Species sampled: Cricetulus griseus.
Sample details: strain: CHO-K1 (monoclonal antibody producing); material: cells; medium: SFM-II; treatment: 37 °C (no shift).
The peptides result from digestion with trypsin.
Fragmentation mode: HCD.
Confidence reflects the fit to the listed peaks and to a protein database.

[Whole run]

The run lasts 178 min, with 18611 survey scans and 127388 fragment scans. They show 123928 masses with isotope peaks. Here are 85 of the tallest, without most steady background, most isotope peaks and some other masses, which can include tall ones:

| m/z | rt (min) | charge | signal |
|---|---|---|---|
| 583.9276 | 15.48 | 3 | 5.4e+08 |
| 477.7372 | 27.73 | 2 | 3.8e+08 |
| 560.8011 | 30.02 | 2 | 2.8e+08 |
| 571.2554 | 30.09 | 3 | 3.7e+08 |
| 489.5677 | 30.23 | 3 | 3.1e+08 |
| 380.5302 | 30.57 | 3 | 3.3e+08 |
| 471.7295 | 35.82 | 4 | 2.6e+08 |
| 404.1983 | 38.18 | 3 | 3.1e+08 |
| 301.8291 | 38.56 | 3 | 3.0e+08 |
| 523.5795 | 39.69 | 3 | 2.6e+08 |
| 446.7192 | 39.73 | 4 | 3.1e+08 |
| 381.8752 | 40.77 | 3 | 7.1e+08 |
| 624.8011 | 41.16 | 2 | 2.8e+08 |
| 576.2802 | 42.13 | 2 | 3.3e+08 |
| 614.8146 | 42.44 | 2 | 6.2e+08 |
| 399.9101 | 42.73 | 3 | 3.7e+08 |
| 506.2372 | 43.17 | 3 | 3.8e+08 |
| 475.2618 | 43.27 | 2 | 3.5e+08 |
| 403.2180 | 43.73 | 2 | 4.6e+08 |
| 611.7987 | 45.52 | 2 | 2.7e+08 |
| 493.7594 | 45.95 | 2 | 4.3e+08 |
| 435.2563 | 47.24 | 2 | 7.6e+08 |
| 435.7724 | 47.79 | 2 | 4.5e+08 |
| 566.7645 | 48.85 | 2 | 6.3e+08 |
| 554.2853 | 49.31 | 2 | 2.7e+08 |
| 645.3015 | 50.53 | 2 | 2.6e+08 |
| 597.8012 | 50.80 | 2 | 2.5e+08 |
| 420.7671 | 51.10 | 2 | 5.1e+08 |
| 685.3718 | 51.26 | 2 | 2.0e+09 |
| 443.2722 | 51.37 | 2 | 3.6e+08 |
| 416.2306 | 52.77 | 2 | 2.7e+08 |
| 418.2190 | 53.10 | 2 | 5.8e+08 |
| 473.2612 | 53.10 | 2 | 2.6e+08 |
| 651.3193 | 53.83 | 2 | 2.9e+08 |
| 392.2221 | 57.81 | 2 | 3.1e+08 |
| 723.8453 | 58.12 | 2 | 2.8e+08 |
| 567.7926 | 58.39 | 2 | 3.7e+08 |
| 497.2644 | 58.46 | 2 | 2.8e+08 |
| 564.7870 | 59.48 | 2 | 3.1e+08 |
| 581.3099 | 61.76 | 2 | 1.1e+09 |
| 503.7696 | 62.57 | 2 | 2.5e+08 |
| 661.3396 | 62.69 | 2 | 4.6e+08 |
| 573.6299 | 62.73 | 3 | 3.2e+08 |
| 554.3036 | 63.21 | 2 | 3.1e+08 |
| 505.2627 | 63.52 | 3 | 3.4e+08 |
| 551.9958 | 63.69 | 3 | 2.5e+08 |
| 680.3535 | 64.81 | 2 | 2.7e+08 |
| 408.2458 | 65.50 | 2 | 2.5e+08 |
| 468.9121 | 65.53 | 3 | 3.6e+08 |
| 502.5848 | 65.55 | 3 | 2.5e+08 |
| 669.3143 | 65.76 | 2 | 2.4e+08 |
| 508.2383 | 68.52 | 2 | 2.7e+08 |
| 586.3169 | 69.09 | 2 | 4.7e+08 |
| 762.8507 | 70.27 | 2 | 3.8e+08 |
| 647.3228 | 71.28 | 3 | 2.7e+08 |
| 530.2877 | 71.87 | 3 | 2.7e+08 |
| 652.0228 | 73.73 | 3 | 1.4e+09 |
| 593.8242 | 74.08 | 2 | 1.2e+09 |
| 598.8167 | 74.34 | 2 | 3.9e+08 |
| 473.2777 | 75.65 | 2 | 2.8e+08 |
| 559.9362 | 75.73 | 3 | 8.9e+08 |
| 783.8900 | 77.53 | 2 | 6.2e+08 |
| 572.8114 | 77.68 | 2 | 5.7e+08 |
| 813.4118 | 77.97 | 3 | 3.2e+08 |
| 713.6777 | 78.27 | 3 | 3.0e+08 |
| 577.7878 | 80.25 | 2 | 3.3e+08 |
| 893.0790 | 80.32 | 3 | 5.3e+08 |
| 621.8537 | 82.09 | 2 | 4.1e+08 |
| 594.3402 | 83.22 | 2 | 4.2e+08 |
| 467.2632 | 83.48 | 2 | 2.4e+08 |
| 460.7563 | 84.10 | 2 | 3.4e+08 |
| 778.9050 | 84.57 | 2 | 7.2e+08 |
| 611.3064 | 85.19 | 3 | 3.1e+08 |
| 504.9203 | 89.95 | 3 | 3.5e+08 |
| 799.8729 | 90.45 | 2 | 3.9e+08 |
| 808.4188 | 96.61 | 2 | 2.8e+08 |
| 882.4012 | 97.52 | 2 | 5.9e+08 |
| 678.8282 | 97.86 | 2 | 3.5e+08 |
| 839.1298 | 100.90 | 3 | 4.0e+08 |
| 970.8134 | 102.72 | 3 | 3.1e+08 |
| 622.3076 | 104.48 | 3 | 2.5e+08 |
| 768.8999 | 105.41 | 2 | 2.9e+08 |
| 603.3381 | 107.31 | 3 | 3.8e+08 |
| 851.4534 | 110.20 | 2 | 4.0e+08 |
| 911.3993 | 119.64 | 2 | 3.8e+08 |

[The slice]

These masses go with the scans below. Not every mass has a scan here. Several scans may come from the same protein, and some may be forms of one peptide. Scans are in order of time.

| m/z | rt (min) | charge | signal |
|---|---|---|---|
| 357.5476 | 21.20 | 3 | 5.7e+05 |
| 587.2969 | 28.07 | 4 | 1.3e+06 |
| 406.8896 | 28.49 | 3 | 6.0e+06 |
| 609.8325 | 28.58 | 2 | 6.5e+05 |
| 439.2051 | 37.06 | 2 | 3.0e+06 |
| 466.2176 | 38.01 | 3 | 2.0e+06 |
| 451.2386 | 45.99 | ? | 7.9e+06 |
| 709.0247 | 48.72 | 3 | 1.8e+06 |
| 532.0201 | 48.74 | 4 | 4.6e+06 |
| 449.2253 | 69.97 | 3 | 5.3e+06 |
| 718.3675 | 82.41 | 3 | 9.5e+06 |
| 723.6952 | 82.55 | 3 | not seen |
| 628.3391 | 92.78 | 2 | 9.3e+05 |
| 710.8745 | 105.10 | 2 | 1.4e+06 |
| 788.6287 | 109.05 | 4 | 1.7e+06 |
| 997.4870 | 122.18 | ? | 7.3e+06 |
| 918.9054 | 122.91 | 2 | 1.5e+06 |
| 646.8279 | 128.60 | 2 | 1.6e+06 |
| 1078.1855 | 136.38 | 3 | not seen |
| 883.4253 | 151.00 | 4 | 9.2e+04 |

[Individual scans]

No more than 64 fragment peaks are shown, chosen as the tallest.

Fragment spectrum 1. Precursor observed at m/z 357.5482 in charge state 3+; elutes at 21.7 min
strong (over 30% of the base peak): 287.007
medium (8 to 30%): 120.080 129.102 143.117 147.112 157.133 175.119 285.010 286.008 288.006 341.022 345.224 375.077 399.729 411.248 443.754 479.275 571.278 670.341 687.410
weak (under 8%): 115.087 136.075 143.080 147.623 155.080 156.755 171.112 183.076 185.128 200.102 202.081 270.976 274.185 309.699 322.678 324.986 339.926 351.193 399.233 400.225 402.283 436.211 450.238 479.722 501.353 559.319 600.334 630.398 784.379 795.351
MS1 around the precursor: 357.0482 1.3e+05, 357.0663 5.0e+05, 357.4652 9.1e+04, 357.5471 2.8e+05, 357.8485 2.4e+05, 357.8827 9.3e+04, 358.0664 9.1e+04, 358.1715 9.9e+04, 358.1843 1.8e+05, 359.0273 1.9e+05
Ions assigned:
- y1 +K, 147.11
- y3 +VR, 402.28
- y4 +V, 501.35
- y5 +E, 630.40
- y6 +G, 687.41
- y8^2 +AQ, 443.75
- y9^2 +A, 479.28
- b2 +IA, 185.13
- y1-H2O, 129.10
- y7-H2O^2, 399.23
- y7-NH3^2, 399.73
- a2, 157.13
Rank 1: IAAQGEVVRK - secure

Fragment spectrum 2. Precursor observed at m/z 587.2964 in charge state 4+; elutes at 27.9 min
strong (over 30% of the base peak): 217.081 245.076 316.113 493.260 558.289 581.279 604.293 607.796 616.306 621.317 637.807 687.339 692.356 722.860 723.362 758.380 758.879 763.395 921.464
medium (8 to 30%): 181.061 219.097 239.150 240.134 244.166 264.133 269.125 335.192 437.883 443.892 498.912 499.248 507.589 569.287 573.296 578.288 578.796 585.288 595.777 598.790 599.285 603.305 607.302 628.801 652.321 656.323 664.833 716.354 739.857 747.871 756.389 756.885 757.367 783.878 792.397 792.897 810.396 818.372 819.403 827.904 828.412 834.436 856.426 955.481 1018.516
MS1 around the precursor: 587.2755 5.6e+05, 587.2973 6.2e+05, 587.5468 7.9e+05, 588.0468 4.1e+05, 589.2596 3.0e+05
Ions assigned:
- y3 +STK, 335.19
- y5 +SA, 493.26
- y6 +Q, 621.32
- y7 +A, 692.36
- y8 +A, 763.40
- y9 +A, 834.44
- y10 +S, 921.46
- y11 +P, 1018.52
- y12^2 +P, 558.29
- y16^2, 756.39
- b11^2, 616.31
- b12^2 +P, 664.83
- b14^2 +PS, 756.89
- b15^2 +A, 792.40
- b16^2 +A, 827.90
- y6-H2O, 603.31
- y6-NH3, 604.29
- b2-H2O, 239.15
- b2-NH3, 240.13
- b7-NH3, 818.37
- b11-H2O^2, 607.30
- b11-NH3^2, 607.80
- b12-NH3^2, 656.32
- b14-H2O^2, 747.87
- b15-NH3^2, 783.88
- b16-NH3^2, 819.40
- int PGN, 269.13
- b16^2 iso1, 828.41
Rank 1: QKTGQEYKPGNPPSAAAQSASTK - probable

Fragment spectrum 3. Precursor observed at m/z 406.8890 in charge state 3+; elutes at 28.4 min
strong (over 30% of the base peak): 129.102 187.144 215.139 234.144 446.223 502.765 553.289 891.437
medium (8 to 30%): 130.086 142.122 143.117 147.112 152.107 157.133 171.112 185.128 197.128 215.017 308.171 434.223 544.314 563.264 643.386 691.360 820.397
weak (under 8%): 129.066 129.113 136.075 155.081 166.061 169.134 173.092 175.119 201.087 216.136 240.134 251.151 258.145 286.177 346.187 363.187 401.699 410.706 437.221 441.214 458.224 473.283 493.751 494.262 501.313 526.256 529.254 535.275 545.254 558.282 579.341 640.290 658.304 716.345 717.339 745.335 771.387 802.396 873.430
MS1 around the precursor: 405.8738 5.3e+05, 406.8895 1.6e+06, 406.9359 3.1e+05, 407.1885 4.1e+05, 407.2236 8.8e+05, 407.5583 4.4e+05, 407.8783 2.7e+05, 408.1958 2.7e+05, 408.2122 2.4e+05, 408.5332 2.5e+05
Ions assigned:
- y1 +K, 147.11
- y2 +S, 234.14
- y3 +E, 363.19
- y4 +A, 434.22
- y5 +E, 563.26
- y6 +K, 691.36
- y6^2, 346.19
- y7 +E, 820.40
- y7^2, 410.71
- y8 +A, 891.44
- y8^2, 446.22
- y9^2 +I, 502.77
- y10^2 +T, 553.29
- b2 +LT, 215.14
- y1-H2O, 129.10
- y1-NH3, 130.09
- y2-H2O, 216.14
- y3-H2O^2, 173.09
- y5-H2O, 545.25
- y7-H2O, 802.40
- y7-H2O^2, 401.70
- y8-H2O, 873.43
- y8-H2O^2, 437.22
- b2-H2O, 197.13
- a2, 187.14
- int IA-CO, 157.13
- int IA, 185.13
- int AE, 201.09
- int EK-H2O, 240.13
- int EK, 258.15
- int TIA, 286.18
- int AEKE, 458.22
Rank 1: LTIAEKEAESK - secure

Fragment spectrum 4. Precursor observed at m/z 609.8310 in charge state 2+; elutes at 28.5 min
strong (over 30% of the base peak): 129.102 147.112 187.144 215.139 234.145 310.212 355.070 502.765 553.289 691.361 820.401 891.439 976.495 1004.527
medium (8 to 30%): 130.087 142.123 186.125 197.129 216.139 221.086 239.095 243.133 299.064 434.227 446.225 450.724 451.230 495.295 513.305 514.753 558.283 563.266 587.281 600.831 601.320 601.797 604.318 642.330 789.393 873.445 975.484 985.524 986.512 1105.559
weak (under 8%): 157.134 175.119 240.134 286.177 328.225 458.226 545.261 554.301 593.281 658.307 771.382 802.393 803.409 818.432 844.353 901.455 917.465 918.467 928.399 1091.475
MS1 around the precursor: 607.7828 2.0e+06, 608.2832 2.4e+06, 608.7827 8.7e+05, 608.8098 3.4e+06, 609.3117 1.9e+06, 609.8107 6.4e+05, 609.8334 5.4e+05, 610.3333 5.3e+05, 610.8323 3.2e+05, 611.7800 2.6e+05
Same neutral mass as scan 3, at another charge and at about the same time. Shared peaks include scan 3's y4, y5, y6, y7, y8, y8^2, y9^2 and y10^2.
Ions assigned:
- y1 +K, 147.11
- y2 +S, 234.15
- y4 +AE, 434.23
- y5 +E, 563.27
- y6 +K, 691.36
- y7 +E, 820.40
- y8 +A, 891.44
- y8^2, 446.23
- y9 +I, 1004.53
- y9^2, 502.77
- y10^2 +T, 553.29
- b2 +LT, 215.14
- b3 +I, 328.23
- b9, 985.52
- y1-H2O, 129.10
- y1-NH3, 130.09
- y5-H2O, 545.26
- y7-H2O, 802.39
- y9-H2O, 986.51
- b2-H2O, 197.13
- b3-H2O, 310.21
- a2, 187.14
- parent-H2O^2, 600.83
- parent-NH3^2, 601.32
- int TIA, 286.18
- int AEKE, 458.23
Rank 1: LTIAEKEAESK - secure

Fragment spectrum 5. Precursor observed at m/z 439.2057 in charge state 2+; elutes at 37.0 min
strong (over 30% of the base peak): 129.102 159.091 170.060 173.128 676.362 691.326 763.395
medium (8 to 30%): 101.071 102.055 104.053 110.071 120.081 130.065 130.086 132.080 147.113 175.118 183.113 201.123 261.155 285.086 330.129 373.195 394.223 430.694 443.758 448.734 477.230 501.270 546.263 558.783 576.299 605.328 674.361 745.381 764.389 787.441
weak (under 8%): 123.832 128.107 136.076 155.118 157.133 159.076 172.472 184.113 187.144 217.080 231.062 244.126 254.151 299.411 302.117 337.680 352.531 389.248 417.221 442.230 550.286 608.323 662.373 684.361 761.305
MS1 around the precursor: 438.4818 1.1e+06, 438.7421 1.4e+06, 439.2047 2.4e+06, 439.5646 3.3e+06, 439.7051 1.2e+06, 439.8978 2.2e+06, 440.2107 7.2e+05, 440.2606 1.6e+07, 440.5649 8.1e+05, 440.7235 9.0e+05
Ions assigned:
- y1 +K, 147.11
- y2 +N, 261.16
- y4 +SE, 477.23
- y5 +V, 576.30
- y6 +D, 691.33
- b2 +WD, 302.12
- y1-H2O, 129.10
- y1-NH3, 130.09
- y2-NH3, 244.13
- parent-NH3^2, 430.69
- imm. E, 102.06
- imm. W, 159.09
Rank 1: WDVSENK - secure
Probable co-eluting peptide: LSASETLR (2+), giving y1 175.12, b2 201.12, y3 389.25, y5 605.33, y6 676.36, y7 763.40

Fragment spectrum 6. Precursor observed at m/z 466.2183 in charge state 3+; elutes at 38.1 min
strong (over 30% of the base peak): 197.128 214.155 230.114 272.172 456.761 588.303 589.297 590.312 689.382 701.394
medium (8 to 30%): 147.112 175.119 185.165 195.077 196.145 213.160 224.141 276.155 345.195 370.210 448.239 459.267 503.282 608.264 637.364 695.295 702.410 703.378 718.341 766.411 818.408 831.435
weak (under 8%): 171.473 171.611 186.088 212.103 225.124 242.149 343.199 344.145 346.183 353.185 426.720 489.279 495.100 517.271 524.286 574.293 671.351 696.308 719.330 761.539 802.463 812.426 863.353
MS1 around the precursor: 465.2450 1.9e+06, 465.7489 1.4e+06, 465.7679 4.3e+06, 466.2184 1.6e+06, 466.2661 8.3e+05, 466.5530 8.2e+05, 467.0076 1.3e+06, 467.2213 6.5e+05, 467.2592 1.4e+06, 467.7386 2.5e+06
Ions assigned:
- y1 +R, 175.12
- y3 +C(cam)L, 448.24
- y4 +C(cam), 608.26
- y5 +S, 695.30
- b4, 370.21
- b5 +F, 517.27
- b6 +G, 574.29
- y7-NH3, 863.35
- b4-NH3, 353.19
- a5, 489.28
Rank 1: KGSPFGQSC(cam)C(cam)LR - probable

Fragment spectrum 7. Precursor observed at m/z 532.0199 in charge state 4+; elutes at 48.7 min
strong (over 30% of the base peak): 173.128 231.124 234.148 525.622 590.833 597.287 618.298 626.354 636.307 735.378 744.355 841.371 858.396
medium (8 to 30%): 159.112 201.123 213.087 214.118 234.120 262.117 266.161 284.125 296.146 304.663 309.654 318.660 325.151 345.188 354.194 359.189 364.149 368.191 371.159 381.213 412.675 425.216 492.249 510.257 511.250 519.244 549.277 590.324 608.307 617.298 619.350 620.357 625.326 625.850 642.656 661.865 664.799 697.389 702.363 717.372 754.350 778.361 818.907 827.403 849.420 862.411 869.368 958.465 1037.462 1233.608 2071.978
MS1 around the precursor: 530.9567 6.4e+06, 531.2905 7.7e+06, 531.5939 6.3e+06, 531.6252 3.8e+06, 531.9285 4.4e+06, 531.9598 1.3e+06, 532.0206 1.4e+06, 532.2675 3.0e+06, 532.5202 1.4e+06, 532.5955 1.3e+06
Ions assigned:
- y7, 778.36
- y10 +SAT, 1037.46
- y10^2, 519.24
- y12 +PV, 1233.61
- y12^2, 617.30
- y15^2 +EYK, 827.40
- b2 +SL, 201.12
- b4 +TG, 359.19
- y12-H2O^2, 608.31
- a2, 173.13
Rank 1: SLTGIEYKPVSATGSEDKDK - probable
Probable co-eluting peptide: KHPDASVNFSEFSK (3+), giving b2 266.16, y3 381.21, y4 510.26, b5 549.28, y5 597.29, b6 636.31, b7 735.38, y6 744.36, b8 849.42, y7 858.40

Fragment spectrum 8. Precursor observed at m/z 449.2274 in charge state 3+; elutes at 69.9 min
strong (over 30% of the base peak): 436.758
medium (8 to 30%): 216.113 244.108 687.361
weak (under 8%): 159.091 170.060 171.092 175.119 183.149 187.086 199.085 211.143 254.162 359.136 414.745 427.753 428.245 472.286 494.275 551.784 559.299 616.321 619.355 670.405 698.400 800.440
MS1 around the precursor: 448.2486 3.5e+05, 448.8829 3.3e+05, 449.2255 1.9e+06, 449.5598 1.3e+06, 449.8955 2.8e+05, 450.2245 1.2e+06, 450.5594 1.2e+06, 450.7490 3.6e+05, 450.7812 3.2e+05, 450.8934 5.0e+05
Ions assigned:
- y1 +R, 175.12
- y4 +PTV, 472.29
- y5 +F, 619.36
- y7^2 +PR, 436.76
- y8^2 +D, 494.28
- y9^2 +D, 551.78
- b2 +GW, 244.11
- b3 +D, 359.14
- y7-H2O^2, 427.75
- y7-NH3^2, 428.25
- a2, 216.11
- int PR, 254.16
- int PRFPTV, 698.40
- imm. W, 159.09
Rank 1: GWDDPRFPTVR - secure

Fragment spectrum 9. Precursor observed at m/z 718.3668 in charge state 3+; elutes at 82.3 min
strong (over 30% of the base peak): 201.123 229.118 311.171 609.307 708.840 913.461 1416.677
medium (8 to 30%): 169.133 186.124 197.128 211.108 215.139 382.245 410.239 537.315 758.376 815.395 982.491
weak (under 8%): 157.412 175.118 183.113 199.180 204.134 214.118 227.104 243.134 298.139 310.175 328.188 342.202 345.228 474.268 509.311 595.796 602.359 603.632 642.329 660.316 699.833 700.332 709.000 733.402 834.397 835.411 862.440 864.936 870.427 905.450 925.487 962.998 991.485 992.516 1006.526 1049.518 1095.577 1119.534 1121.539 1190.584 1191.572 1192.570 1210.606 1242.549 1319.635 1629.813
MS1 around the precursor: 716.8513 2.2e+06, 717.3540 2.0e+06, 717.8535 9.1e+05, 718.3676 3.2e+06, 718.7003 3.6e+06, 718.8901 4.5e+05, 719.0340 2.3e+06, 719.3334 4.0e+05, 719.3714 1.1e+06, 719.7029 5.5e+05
Ions assigned:
- y1 +R, 175.12
- y3 +VA, 345.23
- y4 +E, 474.27
- y5 +K, 602.36
- y6 +M, 733.40
- y7 +E, 862.44
- y8 +E, 991.49
- y9 +Q, 1119.53
- y10 +A, 1190.58
- y10^2, 595.80
- y11 +E, 1319.64
- y11^2, 660.32
- y12 +P, 1416.68
- y12^2, 708.84
- y13^2 +V, 758.38
- y14 +N, 1629.81
- y14^2, 815.40
- y15^2 +V, 864.94
- y16^2 +P, 913.46
- y16^3, 609.31
- y17^2 +V, 963.00
- y17^3, 642.33
- b2 +EV, 229.12
- b3 +V, 328.19
- y12-H2O^2, 699.83
- y12-NH3^2, 700.33
- b2-H2O, 211.11
- b3-H2O, 310.18
- a2, 201.12
- int VP-CO, 169.13
- int VN-CO, 186.12
- int VP, 197.13
- int VN, 214.12
- int PE, 227.10
- int PEA, 298.14
- int PVN, 311.17
- int VPVN, 410.24
Rank 1: EVVPVNVPEAQEEMKEVAR - secure

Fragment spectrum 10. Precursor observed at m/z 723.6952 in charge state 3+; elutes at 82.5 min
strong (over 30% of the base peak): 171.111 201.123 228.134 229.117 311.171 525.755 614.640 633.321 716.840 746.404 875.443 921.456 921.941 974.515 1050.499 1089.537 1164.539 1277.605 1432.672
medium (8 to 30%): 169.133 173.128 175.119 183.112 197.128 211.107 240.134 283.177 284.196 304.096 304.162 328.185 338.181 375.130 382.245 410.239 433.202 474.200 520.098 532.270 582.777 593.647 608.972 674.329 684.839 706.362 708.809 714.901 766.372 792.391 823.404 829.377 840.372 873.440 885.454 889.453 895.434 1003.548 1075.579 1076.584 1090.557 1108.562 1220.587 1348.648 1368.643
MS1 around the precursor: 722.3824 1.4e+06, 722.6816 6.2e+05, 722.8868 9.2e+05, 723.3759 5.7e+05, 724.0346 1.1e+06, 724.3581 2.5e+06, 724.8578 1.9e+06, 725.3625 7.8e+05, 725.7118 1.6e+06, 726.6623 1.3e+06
Compared with scan 9, this peptide measures about 15.99 Da heavier. The peaks in common include scan 9's b2, b3 and y1. Shifted by that mass, divided by the ion's charge: scan 9's y12 to 1432.67, y12^2 to 716.84, y13^2 to 766.37, y14^2 to 823.40, y16^2 to 921.46.
Ions assigned:
- y1 +R, 175.12
- y12, 1432.67
- y12^2, 716.84
- y13^2 +V, 766.37
- y14^2 +N, 823.40
- y16^2 +PV, 921.46
- y16^3, 614.64
- b2 +EV, 229.12
- b3 +V, 328.19
- y12-CH4SO^2, 684.84
- y16-CH4SO^2, 889.45
- b2-H2O, 211.11
- a2, 201.12
- int PVN, 311.17
- int VPVN, 410.24
Rank 1: EVVPVNVPEAQEEM(ox)KEVAR - probable
Probable co-eluting peptide: VAGMDVELTVEER (2+), giving b2 171.11, b3 228.13, y2 304.16, y3 433.20, b5 474.20, y4 532.27, y5 633.32, y6 746.40, y7 875.44, y8 974.52, y9 1089.54, y10 1220.59, y11 1277.61

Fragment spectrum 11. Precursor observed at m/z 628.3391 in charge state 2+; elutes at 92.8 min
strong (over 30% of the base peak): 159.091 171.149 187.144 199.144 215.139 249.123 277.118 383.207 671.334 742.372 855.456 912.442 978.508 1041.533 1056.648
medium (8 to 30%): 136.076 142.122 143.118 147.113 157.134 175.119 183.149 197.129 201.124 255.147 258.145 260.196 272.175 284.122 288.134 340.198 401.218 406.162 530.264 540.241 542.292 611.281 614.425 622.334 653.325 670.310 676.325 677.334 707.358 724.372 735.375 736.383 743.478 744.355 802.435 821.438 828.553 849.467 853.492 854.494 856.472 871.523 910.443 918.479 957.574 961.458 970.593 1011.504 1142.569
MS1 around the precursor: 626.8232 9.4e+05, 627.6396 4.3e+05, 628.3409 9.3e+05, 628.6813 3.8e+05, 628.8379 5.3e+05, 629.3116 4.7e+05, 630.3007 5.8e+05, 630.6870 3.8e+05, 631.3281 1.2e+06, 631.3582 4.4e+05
Ions assigned:
- y3 +HAL, 340.20
- y5 +TT, 542.29
- y6 +E, 671.33
- y7 +A, 742.37
- y8 +L, 855.46
- y9 +W, 1041.53
- b2 +IT, 215.14
- b3 +W, 401.22
- y6-H2O, 653.33
- b2-H2O, 197.13
- b3-H2O, 383.21
- a2, 187.14
- imm. W, 159.09
Rank 1: ITWLAETTHAL - secure

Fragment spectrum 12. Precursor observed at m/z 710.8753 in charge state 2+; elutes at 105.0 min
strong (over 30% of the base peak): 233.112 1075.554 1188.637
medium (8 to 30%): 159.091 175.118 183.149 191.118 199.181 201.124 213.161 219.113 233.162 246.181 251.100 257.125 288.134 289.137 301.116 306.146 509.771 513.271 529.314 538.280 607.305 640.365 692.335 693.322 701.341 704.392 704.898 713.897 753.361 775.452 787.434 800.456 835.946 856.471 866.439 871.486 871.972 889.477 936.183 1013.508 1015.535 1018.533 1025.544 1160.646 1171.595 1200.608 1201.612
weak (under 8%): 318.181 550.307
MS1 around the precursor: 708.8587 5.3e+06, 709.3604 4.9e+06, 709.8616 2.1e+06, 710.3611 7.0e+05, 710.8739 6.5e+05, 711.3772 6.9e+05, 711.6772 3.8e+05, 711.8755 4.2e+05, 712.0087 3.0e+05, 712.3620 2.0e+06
Ions assigned:
- y2 +VD, 233.11
- b4, 529.31
- b6 +FV, 775.45
- b8 +NE, 1018.53
- b8^2, 509.77
- b9 +G, 1075.55
- b9^2, 538.28
- b10 +L, 1188.64
- b7-H2O, 871.49
- a10, 1160.65
- int NEG, 301.12
- imm. W, 159.09
Rank 1: KLTWFVNEGLVD - secure

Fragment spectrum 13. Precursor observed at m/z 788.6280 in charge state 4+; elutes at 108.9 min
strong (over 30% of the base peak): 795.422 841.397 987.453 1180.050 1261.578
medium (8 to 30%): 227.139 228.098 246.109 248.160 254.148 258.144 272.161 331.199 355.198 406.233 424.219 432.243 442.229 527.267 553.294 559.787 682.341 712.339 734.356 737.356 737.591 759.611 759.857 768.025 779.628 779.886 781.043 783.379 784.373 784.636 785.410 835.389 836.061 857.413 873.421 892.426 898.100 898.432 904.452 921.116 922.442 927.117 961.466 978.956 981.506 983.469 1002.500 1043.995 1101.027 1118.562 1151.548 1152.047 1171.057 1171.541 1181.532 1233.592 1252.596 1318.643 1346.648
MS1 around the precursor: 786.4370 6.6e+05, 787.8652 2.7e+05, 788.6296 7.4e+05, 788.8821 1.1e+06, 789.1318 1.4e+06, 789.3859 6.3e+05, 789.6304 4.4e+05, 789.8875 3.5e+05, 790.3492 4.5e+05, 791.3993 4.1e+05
Ions assigned:
- y2 +TK, 248.16
- y4 +SA, 406.23
- y5 +F, 553.29
- y6 +E, 682.34
- y7 +L, 795.42
- y8 +W, 981.51
- y9 +H, 1118.56
- y9^2, 559.79
- y10 +D, 1233.59
- y11 +I, 1346.65
- y14^2 +HTE, 857.41
- y16^2 +ME, 987.45
- y17^2 +L, 1044.00
- y18^2 +N, 1101.03
- y18^3, 734.36
- y19^2 +T, 1151.55
- y19^3, 768.03
- y20^2 +G, 1180.05
- y21^2 +Y, 1261.58
- y21^3, 841.40
- y23^3 +GL, 898.10
- y24^3 +S, 927.12
- b3 +VAT, 272.16
- y13-H2O^2, 779.89
- y16-NH3^2, 978.96
- y20-H2O^2, 1171.06
- y20-NH3^2, 1171.54
- y21-H2O^2, 1252.60
- b3-H2O, 254.15
- b4-H2O, 355.20
- b5-H2O, 442.23
- parent-NH3^4, 784.37
- int TSG-H2O, 228.10
- int TSG, 246.11
- int SGL, 258.14
- y23^3 iso1, 898.43
- y19^2 iso1, 1152.05
Rank 1: VATTSGLYGTNLMEHTEIDHWLEFSATK - secure

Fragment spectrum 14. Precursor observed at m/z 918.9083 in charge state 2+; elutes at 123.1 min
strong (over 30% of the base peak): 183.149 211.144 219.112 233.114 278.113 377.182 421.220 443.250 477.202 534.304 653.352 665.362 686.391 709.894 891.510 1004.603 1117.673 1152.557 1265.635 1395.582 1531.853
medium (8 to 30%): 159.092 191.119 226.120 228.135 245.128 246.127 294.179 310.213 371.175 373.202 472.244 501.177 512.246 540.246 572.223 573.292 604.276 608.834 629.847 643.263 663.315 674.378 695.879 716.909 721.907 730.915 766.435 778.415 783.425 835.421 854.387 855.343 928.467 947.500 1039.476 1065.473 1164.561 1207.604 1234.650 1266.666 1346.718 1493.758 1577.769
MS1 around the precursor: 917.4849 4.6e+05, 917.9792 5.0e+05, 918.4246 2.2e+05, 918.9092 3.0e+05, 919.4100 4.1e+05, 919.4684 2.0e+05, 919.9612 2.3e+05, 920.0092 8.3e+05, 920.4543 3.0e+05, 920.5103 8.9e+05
Ions assigned:
- y2 +VD, 233.11
- y4 +PI, 443.25
- b2 +YN, 278.11
- b3 +V, 377.18
- b4 +Y, 540.25
Rank 1: YNVYPTYDFAC(cam)PIVD - favoured

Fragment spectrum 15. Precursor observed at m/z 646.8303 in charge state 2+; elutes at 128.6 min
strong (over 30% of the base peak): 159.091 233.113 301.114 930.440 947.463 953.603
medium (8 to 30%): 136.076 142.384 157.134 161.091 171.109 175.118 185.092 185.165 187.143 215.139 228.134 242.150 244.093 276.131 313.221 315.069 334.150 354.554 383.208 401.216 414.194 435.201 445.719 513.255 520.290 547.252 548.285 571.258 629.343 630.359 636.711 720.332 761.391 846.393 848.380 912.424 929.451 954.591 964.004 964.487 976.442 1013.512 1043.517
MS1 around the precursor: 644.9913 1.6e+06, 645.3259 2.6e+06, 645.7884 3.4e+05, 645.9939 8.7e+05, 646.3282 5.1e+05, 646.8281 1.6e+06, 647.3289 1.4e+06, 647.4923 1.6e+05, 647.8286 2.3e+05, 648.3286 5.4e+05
Against scan 12, this peptide measures about 128.09 Da lighter. Shared peaks include scan 12's y2. Moved by the same mass: scan 12's b4 to 401.22 (b3 here), b9 to 947.46 (b8 here).
Ions assigned:
- y2 +VD, 233.11
- b2 +LT, 215.14
- b3 +W, 401.22
- b4 +F, 548.29
- b6 +VN, 761.39
- b8 +EG, 947.46
- b3-H2O, 383.21
- b5-H2O, 629.34
- b8-H2O, 929.45
- b8-NH3, 930.44
- b9-NH3, 1043.52
- a2, 187.14
- a4, 520.29
- int NEG, 301.11
- int NEGL, 414.19
- int TWF, 435.20
- imm. W, 159.09
Rank 1: LTWFVNEGLVD - secure

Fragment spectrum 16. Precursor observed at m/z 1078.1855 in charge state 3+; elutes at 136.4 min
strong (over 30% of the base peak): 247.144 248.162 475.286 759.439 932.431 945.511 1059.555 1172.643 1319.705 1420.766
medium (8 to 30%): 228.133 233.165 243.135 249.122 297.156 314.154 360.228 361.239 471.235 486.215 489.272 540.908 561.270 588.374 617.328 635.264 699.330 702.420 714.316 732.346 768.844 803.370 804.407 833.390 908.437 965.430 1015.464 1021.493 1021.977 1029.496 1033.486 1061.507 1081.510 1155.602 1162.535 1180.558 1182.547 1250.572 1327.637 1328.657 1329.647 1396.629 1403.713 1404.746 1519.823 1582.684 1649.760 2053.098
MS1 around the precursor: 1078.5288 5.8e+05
Ions assigned:
- y2 +TK, 248.16
- y3 +I, 361.24
- y4 +N, 475.29
- y5 +I, 588.37
- y6 +N, 702.42
- y7 +G, 759.44
- y8 +W, 945.51
- y9 +N, 1059.56
- y10 +I, 1172.64
- y11 +F, 1319.71
- y12 +T, 1420.77
- y13 +V, 1519.82
- b2 +VF, 247.14
- b3 +I, 360.23
- b4 +E, 489.27
- b6 +GA, 617.33
- b7 +D, 732.35
- b9 +AE, 932.43
- b10 +T, 1033.49
- b11 +F, 1180.56
- b13 +SE, 1396.63
- b15 +GE, 1582.68
- y10-NH3, 1155.60
- y12-NH3, 1403.71
- b10-H2O, 1015.46
- b11-H2O, 1162.54
- int IN, 228.13
- int IE, 243.14
- int TF, 249.12
- int INWG, 471.24
Rank 1: VFIEGADAETFSEGEMVTFINWGNINITK - secure

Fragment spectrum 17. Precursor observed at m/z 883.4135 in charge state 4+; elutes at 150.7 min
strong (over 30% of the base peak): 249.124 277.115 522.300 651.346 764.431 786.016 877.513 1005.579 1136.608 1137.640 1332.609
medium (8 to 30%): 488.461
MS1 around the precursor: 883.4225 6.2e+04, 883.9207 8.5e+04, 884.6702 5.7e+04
Ions assigned:
- y4, 522.30
- y5 +E, 651.35
- y6 +L, 764.43
- y7 +I, 877.51
- y8 +Q, 1005.58
- y9 +M, 1136.61
- b2 +EF, 277.12
- b11, 1332.61
- a2, 249.12
Rank 1: EFLWQEGHSAFATFEEAADEVMQILELYAR - probable

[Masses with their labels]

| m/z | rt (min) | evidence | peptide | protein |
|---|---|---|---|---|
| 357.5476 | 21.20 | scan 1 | IAAQGEVVRK | EPRS1 |
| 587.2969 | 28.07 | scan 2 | QKTGQEYKPGNPPSAAAQSASTK | EPRS1 |
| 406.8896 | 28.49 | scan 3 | LTIAEKEAESK | EPRS1 |
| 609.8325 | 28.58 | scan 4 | LTIAEKEAESK | EPRS1 |
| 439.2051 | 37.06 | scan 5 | WDVSENK | EPRS1 |
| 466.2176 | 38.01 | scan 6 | KGSPFGQSC(cam)C(cam)LR | EPRS1 |
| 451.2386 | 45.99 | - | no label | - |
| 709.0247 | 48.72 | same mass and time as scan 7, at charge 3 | SLTGIEYKPVSATGSEDKDK | EPRS1 |
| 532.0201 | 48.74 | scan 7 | SLTGIEYKPVSATGSEDKDK | EPRS1 |
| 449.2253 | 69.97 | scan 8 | GWDDPRFPTVR | EPRS1 |
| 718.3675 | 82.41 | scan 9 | EVVPVNVPEAQEEMKEVAR | EPRS1 |
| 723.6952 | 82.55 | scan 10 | EVVPVNVPEAQEEM(ox)KEVAR | EPRS1 |
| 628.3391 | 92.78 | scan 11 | ITWLAETTHAL | EPRS1 |
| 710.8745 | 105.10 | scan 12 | KLTWFVNEGLVD | EPRS1 |
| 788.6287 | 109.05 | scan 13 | VATTSGLYGTNLMEHTEIDHWLEFSATK | EPRS1 |
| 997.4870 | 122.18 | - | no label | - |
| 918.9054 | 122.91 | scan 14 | YNVYPTYDFAC(cam)PIVD (uncertain) | EPRS1, if the peptide is right |
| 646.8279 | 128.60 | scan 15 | LTWFVNEGLVD | EPRS1 |
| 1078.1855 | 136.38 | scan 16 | VFIEGADAETFSEGEMVTFINWGNINITK | EPRS1 |
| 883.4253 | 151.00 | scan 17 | EFLWQEGHSAFATFEEAADEVMQILELYAR | EPRS1 |

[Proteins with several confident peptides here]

- Scans 1, 2, 3, 4, 5, 6, 7, 8, 9, 10, 11, 12, 13, 15, 16 and 17: 14 peptides of Bifunctional glutamate/proline--tRNA ligase (EPRS1, Q7SIA2). These scans cover residues 61-88, 167-173, 328-339, 437-459, 514-532, 550-578, 607-617, 792-814, 829-838, 943-962, 1165-1194 and 1389-1399 of its 1511 residues. Scan 14 may belong here too.